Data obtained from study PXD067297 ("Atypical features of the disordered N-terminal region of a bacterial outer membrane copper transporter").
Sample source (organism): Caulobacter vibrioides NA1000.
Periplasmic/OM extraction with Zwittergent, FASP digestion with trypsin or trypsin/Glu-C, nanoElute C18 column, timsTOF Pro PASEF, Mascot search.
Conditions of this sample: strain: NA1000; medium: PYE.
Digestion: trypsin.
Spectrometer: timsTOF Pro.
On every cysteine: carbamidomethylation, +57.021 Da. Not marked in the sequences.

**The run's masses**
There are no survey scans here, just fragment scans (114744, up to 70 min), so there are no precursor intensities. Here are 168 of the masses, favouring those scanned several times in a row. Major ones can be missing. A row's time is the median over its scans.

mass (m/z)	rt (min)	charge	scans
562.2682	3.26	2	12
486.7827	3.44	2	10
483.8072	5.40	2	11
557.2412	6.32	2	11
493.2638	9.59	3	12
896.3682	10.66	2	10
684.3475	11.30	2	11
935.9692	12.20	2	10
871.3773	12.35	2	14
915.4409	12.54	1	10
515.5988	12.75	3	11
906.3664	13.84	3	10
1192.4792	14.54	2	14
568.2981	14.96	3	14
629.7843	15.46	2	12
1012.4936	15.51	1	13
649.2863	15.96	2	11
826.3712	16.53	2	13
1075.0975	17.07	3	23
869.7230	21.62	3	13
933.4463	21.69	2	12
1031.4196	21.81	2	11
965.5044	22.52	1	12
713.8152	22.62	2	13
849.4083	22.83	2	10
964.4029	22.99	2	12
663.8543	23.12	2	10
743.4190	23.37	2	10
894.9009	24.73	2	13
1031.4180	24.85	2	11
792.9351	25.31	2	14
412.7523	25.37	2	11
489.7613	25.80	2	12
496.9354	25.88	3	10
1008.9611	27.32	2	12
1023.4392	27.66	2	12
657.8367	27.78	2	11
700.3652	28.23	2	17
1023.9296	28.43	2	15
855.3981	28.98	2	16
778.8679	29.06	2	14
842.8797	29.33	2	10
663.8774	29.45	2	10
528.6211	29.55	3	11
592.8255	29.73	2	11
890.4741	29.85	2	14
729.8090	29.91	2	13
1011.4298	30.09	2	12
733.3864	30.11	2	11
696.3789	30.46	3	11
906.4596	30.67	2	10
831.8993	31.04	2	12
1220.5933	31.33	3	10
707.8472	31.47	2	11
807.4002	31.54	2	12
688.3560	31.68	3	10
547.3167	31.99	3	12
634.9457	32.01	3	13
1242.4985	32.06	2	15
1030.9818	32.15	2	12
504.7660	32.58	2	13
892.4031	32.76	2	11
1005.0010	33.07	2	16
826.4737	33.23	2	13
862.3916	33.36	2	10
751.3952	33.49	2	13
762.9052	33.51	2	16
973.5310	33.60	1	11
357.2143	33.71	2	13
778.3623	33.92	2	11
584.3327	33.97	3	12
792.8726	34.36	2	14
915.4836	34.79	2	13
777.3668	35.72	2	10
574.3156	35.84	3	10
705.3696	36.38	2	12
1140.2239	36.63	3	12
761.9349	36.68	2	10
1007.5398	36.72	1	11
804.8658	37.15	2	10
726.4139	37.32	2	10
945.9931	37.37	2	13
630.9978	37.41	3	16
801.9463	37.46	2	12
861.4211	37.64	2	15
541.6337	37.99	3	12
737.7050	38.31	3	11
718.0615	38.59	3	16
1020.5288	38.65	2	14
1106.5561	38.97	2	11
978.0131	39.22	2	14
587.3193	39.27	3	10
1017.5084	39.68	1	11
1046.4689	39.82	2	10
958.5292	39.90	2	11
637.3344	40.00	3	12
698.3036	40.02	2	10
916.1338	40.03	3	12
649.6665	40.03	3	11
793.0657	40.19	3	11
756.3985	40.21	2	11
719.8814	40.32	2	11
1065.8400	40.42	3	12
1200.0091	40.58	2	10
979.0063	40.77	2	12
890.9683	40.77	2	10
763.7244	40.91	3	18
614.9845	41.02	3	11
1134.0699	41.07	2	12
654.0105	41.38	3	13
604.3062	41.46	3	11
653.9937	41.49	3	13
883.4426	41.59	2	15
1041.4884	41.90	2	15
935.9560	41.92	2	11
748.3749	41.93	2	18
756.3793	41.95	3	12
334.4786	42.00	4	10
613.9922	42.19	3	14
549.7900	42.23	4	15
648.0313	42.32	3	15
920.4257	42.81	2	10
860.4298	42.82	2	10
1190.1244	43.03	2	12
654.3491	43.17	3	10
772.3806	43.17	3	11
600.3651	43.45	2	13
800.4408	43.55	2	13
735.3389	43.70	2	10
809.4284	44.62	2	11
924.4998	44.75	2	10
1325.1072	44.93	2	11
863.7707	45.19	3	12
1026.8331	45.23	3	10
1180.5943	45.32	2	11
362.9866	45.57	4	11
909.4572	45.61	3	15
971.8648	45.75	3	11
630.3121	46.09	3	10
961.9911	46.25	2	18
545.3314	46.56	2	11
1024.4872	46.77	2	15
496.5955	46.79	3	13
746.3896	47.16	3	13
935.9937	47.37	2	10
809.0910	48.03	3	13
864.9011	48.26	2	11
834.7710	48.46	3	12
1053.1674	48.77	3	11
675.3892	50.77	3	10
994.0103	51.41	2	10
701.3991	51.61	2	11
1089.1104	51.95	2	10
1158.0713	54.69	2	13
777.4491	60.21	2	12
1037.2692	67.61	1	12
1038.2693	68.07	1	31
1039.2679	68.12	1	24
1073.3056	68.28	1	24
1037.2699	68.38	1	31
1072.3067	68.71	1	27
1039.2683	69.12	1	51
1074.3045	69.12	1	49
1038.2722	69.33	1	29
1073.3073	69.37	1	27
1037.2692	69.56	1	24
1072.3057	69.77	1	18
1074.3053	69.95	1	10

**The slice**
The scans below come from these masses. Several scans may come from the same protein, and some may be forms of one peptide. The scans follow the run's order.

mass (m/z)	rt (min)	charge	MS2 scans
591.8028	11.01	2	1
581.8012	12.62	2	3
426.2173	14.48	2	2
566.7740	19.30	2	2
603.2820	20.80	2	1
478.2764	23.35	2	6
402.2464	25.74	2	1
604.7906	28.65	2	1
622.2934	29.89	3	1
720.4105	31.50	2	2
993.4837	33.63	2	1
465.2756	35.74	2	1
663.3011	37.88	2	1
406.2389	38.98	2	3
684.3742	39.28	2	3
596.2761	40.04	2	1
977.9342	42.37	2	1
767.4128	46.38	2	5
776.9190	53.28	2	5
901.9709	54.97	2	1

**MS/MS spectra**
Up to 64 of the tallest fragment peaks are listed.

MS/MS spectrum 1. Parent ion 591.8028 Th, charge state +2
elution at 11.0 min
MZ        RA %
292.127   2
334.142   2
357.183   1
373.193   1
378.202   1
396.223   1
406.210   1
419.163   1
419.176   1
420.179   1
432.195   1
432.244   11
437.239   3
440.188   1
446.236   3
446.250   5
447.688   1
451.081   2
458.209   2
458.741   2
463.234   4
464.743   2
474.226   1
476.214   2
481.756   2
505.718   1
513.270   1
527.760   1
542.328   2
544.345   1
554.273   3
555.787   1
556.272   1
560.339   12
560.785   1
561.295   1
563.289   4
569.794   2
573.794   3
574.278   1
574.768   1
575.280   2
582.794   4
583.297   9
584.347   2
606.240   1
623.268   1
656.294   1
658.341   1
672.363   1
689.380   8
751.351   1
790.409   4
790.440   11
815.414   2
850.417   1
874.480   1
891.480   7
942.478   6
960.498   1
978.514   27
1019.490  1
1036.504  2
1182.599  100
Call: GFSTTEKPTSK, probability 0.99
What each peak is: b3 292.127, int STTE 419.176, y4 432.244, y8-H2O(2+) 437.239, y8(2+) 446.236, b5-H2O 476.214, y5-H2O 542.328, y5 560.339, y10(2+) 563.289, precursor-H2O(2+) 582.794, precursor-NH3(2+) 583.297, b6 623.268, y6-NH3 672.363, y6 689.380, b7 751.351, y7 790.440, y8 891.480, y9-H2O 960.498, y9 978.514, b10 1036.504, precursor 1182.599

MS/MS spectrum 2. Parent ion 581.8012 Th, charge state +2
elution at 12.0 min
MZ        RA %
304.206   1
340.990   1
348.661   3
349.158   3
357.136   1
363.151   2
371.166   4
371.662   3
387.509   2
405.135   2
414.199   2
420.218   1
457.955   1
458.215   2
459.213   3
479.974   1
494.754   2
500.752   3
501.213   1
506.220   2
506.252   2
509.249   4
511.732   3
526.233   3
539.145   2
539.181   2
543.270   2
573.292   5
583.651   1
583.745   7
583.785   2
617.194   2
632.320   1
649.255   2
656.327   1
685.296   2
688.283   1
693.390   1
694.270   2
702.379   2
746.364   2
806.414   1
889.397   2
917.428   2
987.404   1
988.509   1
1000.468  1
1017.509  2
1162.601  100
Call: AREGAFGGNGVK, probability 0.65; alternatively something else, probability 0.35
What each peak is: b10(2+) 459.213, precursor-NH3(2+) 573.292, b6 632.320, b8 746.364, y9 806.414, b10 917.428, precursor 1162.601

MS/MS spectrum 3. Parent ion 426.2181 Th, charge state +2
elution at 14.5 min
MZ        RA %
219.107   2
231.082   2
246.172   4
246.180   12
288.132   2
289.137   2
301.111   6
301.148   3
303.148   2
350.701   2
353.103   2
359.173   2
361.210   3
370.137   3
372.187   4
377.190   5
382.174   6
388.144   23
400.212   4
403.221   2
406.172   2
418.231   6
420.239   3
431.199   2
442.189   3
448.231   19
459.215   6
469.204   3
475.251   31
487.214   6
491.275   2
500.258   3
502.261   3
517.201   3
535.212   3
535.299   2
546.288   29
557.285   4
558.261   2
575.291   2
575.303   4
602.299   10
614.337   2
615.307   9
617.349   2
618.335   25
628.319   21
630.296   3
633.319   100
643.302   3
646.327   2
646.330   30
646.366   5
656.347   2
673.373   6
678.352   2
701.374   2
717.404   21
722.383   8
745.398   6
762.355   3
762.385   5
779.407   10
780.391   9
Call: AFSAGGDVK, probability 0.99
What each peak is: y2 246.180, b3-H2O 288.132, b4-H2O 359.173, y3 361.210, y4-H2O 400.212, y4 418.231, y5 475.251, y6 546.288, y7-H2O 615.307, y7 633.319, y8-H2O 762.385, y8 780.391

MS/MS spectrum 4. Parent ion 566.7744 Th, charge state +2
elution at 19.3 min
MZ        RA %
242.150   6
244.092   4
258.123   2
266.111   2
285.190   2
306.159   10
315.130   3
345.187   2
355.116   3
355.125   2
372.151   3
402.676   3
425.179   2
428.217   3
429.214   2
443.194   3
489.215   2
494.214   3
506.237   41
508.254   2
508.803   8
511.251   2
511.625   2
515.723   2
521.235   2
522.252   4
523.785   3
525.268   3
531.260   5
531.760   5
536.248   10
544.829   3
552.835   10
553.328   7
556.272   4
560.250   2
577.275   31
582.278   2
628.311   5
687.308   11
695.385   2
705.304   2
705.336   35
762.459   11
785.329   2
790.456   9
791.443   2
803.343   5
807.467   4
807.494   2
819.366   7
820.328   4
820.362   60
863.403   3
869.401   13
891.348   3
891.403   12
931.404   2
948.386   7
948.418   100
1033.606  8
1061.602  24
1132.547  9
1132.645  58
Call: ALGADQAAEMR, probability 0.99
What each peak is: b3 242.150, int DQ 244.092, y2 306.159, int ADQ 315.130, int GADQ 372.151, b5 428.217, y4-NH3 489.215, y4 506.237, y10-H2O(2+) 522.252, y10(2+) 531.260, y10(2+) M+1 531.760, b6 556.272, y5-NH3 560.250, y5 577.275, y6 705.336, y7-NH3 803.343, y7 820.362, y8 891.403, y9-NH3 931.404, y9 948.418, precursor 1132.547

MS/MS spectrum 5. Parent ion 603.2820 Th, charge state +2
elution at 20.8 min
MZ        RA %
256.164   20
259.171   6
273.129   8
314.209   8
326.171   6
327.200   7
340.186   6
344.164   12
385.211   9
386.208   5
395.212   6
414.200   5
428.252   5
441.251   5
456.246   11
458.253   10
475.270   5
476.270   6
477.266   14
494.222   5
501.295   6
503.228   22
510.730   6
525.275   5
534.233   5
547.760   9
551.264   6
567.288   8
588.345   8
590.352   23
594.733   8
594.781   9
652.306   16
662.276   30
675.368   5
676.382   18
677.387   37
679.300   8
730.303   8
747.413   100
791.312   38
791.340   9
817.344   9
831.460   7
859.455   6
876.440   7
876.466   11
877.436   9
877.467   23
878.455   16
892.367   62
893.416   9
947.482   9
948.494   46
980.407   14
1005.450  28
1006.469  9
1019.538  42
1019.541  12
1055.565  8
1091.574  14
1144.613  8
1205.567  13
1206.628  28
Call: SLLTEENEDR, probability 0.65; alternatively something else, probability 0.35
What each peak is: b3 314.209, y8-H2O(2+) 494.222, y8(2+) 503.228, y5 662.276, y6 791.312, y7 892.367, y8 1005.450, precursor 1205.567

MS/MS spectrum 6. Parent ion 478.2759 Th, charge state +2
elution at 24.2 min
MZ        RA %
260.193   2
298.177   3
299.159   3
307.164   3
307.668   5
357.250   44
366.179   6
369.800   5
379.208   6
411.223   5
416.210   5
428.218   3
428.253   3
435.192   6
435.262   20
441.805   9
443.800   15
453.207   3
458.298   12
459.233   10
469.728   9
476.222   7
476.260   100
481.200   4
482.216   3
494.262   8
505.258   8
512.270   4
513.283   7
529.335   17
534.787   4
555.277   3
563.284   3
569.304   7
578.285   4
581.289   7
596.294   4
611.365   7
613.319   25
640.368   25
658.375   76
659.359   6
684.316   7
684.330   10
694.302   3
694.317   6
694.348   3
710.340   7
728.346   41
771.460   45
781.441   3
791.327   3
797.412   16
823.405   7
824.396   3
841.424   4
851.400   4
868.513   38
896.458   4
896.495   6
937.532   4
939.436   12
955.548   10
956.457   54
Call: SPIEATPLK, probability 0.99
What each peak is: b3 298.177, y3 357.250, int PIEA 411.223, y4 458.298, int PIEAT 512.270, y5 529.335, b6-H2O 581.289, y6-H2O 640.368, y6 658.375, y7 771.460, y8 868.513, precursor 955.548
Apparently also in the isolation window: DLDHPFGR/2 at m/z 478.73, with y3 379.208, y4 476.260, y5 613.319, y6 728.346

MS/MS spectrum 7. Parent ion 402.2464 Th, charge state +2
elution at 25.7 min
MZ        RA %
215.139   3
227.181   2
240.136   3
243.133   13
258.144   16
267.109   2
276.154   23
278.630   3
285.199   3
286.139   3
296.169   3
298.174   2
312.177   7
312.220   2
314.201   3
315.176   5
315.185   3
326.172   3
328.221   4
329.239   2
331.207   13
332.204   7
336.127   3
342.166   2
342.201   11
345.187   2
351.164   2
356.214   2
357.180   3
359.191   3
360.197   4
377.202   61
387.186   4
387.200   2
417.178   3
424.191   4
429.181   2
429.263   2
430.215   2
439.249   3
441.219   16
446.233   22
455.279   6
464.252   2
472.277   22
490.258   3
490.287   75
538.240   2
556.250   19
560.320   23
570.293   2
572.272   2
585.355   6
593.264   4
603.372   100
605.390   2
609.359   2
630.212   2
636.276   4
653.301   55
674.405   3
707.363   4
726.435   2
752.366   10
Call: SLILTEK, probability 0.98
What each peak is: int LT 215.139, y2-H2O 258.144, y2 276.154, b3 314.201, int ILT 328.221, y3-H2O 359.191, y3 377.202, y4-H2O 472.277, y4 490.287, y5-H2O 585.355, y5 603.372
Apparently also in the isolation window: ILEVVPDEHR/3 at m/z 402.89, with y2 312.177, b3 356.214, y3 441.219, y4 556.250, y5 653.301, y6 752.366

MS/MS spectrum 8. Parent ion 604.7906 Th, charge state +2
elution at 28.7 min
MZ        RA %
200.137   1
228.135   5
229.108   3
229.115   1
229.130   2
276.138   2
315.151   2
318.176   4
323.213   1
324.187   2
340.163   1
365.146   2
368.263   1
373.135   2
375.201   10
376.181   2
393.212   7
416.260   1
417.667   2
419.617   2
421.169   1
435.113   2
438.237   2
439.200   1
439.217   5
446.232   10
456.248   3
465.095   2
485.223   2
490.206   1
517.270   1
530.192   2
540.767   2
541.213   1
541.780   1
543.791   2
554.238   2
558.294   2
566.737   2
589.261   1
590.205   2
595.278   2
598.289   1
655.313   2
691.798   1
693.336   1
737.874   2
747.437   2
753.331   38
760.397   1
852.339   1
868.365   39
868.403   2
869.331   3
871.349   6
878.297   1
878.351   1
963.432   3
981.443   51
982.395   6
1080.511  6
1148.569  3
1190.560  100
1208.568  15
Call: QVLDFCAGGGGK, probability 0.99
What each peak is: a2 200.137, b2 228.135, y4 318.176, b3-H2O 323.213, b3-NH3 324.187, y5 375.201, b4-H2O 438.237, b4-NH3 439.217, y6 446.232, b4 456.248, y11(2+) 540.767, y8 753.331, y9 868.365, y10-H2O 963.432, y10 981.443, y11 1080.511, precursor 1208.568

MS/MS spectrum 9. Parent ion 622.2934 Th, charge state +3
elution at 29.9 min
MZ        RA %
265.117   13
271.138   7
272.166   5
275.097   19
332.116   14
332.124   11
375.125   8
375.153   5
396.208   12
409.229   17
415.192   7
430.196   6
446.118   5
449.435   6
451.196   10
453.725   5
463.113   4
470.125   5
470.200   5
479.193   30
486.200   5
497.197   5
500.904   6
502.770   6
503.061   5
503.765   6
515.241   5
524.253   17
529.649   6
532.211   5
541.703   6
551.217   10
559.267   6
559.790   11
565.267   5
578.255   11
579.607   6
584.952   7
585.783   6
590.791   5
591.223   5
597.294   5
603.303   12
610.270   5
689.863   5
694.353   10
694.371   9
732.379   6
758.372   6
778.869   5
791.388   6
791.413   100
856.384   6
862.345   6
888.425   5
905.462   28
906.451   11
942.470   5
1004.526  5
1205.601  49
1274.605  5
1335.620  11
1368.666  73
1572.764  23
Call: EYGFYSNVNPAVDHPR, probability 0.99
What each peak is: a2 265.117, b3-H2O 332.124, y7(2+) 396.208, y3 409.229, int SNVN 415.192, b4-H2O 479.193, b4 497.197, y9(2+) 502.770, y4 524.253, y10(2+) 559.790, y11(2+) 603.303, y6 694.371, y13(2+) 758.372, y7 791.413, y8-NH3 888.425, y8 905.462, y9 1004.526, y11 1205.601, y12 1368.666, y14 1572.764

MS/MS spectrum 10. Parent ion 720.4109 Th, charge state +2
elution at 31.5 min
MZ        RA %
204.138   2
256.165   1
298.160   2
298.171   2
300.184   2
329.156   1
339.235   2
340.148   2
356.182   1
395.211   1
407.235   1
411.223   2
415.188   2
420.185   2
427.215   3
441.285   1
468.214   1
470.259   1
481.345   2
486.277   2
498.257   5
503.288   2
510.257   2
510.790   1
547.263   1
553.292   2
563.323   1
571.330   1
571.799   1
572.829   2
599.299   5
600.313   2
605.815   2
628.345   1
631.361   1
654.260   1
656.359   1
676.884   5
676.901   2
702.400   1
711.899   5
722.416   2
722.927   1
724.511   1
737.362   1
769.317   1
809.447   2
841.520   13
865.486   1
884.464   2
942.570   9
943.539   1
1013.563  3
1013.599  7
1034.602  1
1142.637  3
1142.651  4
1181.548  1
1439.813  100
Against scan 6, this peptide measures about 484.27 Da heavier. The peaks in common include scan 6's b3. Shifted by that mass: that scan's y3 to 841.520 (y8 here), y4 to 942.570 (y9 here), y5 to 1013.599 (y10 here), y6 to 1142.637 (y11 here).
Call: SPIEATPLKGLEGK, probability 0.99
What each peak is: y2 204.138, b3 298.171, int PIEA 411.223, b4 427.215, a5 470.259, b5 498.257, y5 503.288, b6 599.299, y13(2+) 676.884, precursor-NH3(2+) 711.899, b8 809.447, y8 841.520, y9 942.570, y10 1013.599, y11 1142.637, precursor 1439.813

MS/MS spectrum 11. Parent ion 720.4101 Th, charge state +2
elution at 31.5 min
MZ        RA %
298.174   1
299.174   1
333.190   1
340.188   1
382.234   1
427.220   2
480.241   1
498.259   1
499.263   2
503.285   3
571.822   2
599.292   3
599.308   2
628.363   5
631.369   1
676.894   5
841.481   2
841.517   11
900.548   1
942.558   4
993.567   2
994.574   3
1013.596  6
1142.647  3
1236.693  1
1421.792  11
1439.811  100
Same precursor as scan 10 and at about the same time. The peaks in common include that scan's b5, b6, y5, y8, y9, y10, y11 and y13(2+).
Call: SPIEATPLKGLEGK, probability 0.99
What each peak is: b3 298.174, int PIE 340.188, b4 427.220, b5-H2O 480.241, b5 498.259, y5 503.285, y11(2+) 571.822, b6 599.308, y12(2+) 628.363, y6 631.369, y13(2+) 676.894, y8 841.517, y9 942.558, b10 994.574, y10 1013.596, y11 1142.647, b12 1236.693, precursor 1439.811

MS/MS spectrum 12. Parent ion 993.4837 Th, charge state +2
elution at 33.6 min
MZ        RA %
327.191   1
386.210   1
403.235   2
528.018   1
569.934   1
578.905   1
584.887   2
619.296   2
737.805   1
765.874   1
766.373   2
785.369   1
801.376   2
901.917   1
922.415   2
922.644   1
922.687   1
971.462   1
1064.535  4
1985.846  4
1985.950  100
Call: IAEAAAEEHGFGALTDVER, probability 0.90
What each peak is: y3-NH3 386.210, y3 403.235, y5 619.296, y14(2+) 765.874, y14(2+) M+1 766.373, b8 785.369, y15(2+) 801.376, b9 922.415, y10 1064.535, precursor 1985.950

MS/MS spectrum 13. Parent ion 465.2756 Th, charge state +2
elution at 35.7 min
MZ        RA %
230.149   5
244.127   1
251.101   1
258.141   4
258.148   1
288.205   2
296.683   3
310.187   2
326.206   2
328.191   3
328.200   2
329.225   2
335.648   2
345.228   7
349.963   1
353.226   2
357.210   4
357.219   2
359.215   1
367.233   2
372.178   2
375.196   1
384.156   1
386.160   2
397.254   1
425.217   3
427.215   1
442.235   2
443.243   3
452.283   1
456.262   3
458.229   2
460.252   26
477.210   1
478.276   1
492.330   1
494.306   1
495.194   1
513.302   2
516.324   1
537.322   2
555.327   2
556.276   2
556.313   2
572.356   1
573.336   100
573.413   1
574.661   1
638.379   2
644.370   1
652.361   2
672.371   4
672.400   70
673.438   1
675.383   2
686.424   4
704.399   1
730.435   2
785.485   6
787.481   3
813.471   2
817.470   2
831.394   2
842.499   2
Call: SGLVLDGLR, probability 0.99
What each peak is: a3 230.149, b3 258.148, y2 288.205, y6-NH3(2+) 328.191, y3-NH3 328.200, y3 345.228, b4 357.210, y4-H2O 442.235, b5-H2O 452.283, precursor-H2O(2+) 456.262, y4 460.252, y5-H2O 555.327, y5-NH3 556.313, y5 573.336, y6 672.400, y7 785.485, y8 842.499

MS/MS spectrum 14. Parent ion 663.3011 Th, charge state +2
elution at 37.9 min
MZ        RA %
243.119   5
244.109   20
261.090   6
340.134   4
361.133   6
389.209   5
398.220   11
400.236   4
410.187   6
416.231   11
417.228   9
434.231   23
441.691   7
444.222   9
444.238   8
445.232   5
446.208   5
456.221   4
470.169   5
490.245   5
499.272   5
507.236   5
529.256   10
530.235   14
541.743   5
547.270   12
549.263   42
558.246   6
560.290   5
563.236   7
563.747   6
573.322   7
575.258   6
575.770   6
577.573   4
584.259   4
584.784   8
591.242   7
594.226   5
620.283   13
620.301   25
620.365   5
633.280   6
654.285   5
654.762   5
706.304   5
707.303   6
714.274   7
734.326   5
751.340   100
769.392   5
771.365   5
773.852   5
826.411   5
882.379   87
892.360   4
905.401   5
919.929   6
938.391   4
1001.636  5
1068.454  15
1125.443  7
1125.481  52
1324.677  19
Call: SLGWMMADSTAR, probability 0.99
What each peak is: int GW 244.109, y4-H2O 416.231, y4 434.231, y8(2+) 441.691, b4 444.222, a5 547.270, y5 549.263, y10(2+) 563.236, b5 575.258, y6 620.301, precursor-H2O(2+) 654.285, b6 706.304, y7-NH3 734.326, y7 751.340, y8 882.379, b8 892.360, y9 1068.454, y10 1125.481

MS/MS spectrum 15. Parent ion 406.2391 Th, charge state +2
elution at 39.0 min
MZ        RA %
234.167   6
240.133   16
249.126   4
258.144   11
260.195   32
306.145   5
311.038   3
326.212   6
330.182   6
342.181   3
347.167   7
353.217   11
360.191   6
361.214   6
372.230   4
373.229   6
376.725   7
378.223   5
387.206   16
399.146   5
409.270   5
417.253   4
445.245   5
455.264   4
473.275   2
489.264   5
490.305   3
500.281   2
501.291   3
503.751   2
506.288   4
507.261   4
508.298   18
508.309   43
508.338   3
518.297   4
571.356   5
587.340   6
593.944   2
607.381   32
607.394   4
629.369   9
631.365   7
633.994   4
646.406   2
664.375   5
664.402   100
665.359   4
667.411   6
Call: FGVTFLK, probability 0.99
What each peak is: int GVT-H2O 240.133, int GVT 258.144, y2 260.195, b4-H2O 387.206, y4-H2O 490.305, y4 508.309, y5 607.381, y6 664.402, b6 665.359

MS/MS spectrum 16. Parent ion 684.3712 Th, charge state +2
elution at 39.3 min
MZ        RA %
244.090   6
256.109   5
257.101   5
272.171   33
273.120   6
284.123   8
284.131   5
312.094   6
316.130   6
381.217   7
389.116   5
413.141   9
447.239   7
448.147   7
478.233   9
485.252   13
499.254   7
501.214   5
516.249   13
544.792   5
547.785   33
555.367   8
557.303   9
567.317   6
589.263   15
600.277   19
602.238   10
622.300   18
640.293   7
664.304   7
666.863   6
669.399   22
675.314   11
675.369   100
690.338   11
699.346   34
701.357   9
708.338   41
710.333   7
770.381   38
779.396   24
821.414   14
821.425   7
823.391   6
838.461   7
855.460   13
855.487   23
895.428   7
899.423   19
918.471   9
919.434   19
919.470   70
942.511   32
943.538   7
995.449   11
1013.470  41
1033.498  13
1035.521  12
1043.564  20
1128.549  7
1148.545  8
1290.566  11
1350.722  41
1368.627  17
Call: QPVTSWNVLAPR, probability 0.99
What each peak is: y2 272.171, y5 555.367, y6 669.399, precursor-H2O(2+) 675.369, b6 699.346, y7-NH3 838.461, y7 855.487, b8-NH3 895.428, y8 942.511, y9 1043.564
Apparently also in the isolation window: SMNDPLSDM[+15.9949]IAR/2 at m/z 683.31, with b4 448.147, y6 708.338, y7 821.414, y8 918.471, y9 1033.498

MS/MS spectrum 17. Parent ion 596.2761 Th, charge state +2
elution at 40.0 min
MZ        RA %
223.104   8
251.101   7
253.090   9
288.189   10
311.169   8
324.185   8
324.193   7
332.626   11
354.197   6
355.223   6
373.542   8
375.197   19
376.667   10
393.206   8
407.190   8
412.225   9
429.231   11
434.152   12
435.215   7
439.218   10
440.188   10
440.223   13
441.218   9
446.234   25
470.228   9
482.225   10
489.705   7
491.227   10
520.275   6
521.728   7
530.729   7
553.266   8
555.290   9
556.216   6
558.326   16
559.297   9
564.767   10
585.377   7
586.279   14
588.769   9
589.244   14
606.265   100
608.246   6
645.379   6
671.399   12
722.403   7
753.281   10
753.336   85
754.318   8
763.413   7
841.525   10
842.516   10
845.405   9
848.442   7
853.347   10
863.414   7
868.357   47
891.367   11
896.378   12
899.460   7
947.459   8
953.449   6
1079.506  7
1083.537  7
Against scan 8, this peptide measures about 17.03 Da lighter. The peaks in common include that scan's y5, y6, y8 and y9. Moved by the same mass: that scan's b4 to 439.218.
Call: [-17.0265]-QVLDFCAGGGGK, probability 0.99
What each peak is: b3 324.193, y5 375.197, b4 439.218, y6 446.234, y10-H2O(2+) 482.225, y10(2+) 491.227, b5 586.279, y7-NH3 589.244, y7 606.265, y8 753.336, y9 868.357

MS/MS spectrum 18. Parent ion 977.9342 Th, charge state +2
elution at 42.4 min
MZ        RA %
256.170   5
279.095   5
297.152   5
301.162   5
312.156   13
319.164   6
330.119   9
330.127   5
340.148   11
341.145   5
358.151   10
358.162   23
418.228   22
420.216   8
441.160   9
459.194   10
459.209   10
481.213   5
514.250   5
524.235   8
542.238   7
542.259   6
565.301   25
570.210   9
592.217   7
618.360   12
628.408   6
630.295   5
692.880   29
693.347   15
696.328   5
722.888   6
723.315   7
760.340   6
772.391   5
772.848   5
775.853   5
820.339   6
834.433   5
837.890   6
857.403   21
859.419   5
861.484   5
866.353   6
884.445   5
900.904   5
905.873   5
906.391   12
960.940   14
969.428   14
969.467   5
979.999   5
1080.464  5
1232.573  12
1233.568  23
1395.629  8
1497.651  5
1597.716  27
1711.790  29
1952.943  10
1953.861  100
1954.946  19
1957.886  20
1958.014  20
Call: EDITTYNNFYEFGVDK, probability 0.90
What each peak is: b3-H2O 340.148, b3 358.162, y4 418.228, b4 459.209, b5-H2O 542.238, y5 565.301, b6 723.315, b7-NH3 820.339, y7 857.403, precursor-NH3(2+) 969.428, b9-H2O 1080.464, y10 1232.573, y11 1395.629, y13 1597.716

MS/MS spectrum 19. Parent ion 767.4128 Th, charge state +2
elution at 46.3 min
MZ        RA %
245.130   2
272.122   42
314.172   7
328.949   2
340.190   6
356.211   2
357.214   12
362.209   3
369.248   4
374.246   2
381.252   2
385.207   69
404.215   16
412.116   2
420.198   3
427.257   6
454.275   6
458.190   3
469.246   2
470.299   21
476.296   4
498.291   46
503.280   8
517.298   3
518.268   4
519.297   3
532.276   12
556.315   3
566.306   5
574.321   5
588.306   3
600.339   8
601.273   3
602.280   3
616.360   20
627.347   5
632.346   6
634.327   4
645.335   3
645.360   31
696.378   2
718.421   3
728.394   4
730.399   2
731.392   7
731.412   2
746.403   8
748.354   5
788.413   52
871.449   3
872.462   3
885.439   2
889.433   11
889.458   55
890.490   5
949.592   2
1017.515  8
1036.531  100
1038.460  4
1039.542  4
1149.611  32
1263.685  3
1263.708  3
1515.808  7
Call: AAELLFTGDVIDAAK, probability 0.99
What each peak is: b3 272.122, int AEL 314.172, a4 357.214, int LFT 362.209, int LLF 374.246, b4 385.207, y4 404.215, int AELL 427.257, a5 470.299, b5 498.291, y5 517.298, y11-H2O(2+) 566.306, y6 616.360, b6-H2O 627.347, b6 645.360, y13(2+) 696.378, b7-H2O 728.394, y7 731.392, b7 746.403, y8 788.413, y9-H2O 871.449, y9 889.458, b10 1017.515, y10 1036.531, y11 1149.611

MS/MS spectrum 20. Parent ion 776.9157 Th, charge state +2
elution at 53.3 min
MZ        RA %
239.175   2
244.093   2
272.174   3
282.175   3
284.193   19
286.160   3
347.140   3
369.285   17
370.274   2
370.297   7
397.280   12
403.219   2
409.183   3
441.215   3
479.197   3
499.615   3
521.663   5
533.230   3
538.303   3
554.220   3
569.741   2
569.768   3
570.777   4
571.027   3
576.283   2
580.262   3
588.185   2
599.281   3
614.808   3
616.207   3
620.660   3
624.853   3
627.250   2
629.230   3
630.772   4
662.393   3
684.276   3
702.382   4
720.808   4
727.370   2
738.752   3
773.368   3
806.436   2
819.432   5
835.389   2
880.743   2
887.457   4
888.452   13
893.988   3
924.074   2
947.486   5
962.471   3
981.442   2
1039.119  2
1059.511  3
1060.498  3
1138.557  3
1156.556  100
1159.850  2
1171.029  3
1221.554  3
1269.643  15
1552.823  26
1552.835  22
Call: LGLIPGDGGAWLMPR, probability 0.99
What each peak is: y2 272.174, b3 284.193, a4 369.285, b4 397.280, y3 403.219, y11-H2O(2+) 569.768, y5 702.382, y8 887.457, y10 1059.511, y11-H2O 1138.557, y11 1156.556, y12 1269.643, precursor 1552.835

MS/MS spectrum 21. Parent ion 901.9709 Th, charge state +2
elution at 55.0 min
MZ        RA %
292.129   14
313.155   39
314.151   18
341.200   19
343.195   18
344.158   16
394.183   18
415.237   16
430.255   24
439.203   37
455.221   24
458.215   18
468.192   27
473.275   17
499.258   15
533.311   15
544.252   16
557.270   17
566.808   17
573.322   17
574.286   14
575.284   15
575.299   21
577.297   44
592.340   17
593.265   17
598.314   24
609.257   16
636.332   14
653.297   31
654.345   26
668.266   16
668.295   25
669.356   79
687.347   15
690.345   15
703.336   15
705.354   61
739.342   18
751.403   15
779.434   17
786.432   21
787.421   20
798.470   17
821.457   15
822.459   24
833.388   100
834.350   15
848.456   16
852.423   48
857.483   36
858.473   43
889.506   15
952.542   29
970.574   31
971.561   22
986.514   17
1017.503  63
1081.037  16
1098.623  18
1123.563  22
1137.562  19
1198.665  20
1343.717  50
Call: none found

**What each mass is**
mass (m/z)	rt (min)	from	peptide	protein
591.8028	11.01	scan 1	GFSTTEKPTSK	msrP
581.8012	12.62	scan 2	AREGAFGGNGVK (uncertain)	3-hydroxybutyryl-CoA dehydratase (A0A0H3CCN9), if the peptide is right
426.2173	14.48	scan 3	AFSAGGDVK	3-hydroxybutyryl-CoA dehydratase (A0A0H3CCN9)
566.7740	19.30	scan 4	ALGADQAAEMR	tRNA/rRNA methyltransferase (A0A0H3C8K3)
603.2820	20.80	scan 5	SLLTEENEDR (uncertain)	tRNA/rRNA methyltransferase (A0A0H3C8K3), if the peptide is right
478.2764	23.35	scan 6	SPIEATPLK	tRNA/rRNA methyltransferase (A0A0H3C8K3)
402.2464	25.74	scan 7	SLILTEK	3-hydroxybutyryl-CoA dehydratase (A0A0H3CCN9)
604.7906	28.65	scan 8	QVLDFCAGGGGK	tRNA/rRNA methyltransferase (A0A0H3C8K3)
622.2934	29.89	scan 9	EYGFYSNVNPAVDHPR	msrP
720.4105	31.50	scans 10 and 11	SPIEATPLKGLEGK	tRNA/rRNA methyltransferase (A0A0H3C8K3)
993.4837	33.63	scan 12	IAEAAAEEHGFGALTDVER	tRNA/rRNA methyltransferase (A0A0H3C8K3)
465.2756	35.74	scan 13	SGLVLDGLR	tRNA/rRNA methyltransferase (A0A0H3C8K3)
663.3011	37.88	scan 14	SLGWMMADSTAR	tRNA/rRNA methyltransferase (A0A0H3C8K3)
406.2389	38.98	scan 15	FGVTFLK	3-hydroxybutyryl-CoA dehydratase (A0A0H3CCN9)
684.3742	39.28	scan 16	QPVTSWNVLAPR	msrP
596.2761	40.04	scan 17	[-17.0265]-QVLDFCAGGGGK	tRNA/rRNA methyltransferase (A0A0H3C8K3)
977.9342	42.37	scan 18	EDITTYNNFYEFGVDK	msrP
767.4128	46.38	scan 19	AAELLFTGDVIDAAK	3-hydroxybutyryl-CoA dehydratase (A0A0H3CCN9)
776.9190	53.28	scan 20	LGLIPGDGGAWLMPR	3-hydroxybutyryl-CoA dehydratase (A0A0H3CCN9)
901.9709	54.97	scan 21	unlabelled	-

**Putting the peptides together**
- Scans 1, 9, 16 and 18: 4 peptides of Protein-methionine-sulfoxide reductase catalytic subunit MsrP (msrP, Q9A4T2). These scans cover residues 52-78 and 239-266 of its 306 residues.
- Scans 3, 7, 15, 19 and 20: 5 peptides of 3-hydroxybutyryl-CoA dehydratase (CCNA_02658, A0A0H3CCN9). These scans cover residues 2-8, 59-67, 135-156 and 163-177 of its 265 residues. Scan 2 may belong here too.
- Scans 4, 6, 8, 10, 11, 12, 13, 14 and 17: 7 peptides of tRNA/rRNA methyltransferase (CCNA_01691, A0A0H3C8K3). These scans cover residues 47-55, 59-70, 88-106, 137-147, 234-245 and 288-301 of its 425 residues. Scan 5 may belong here too.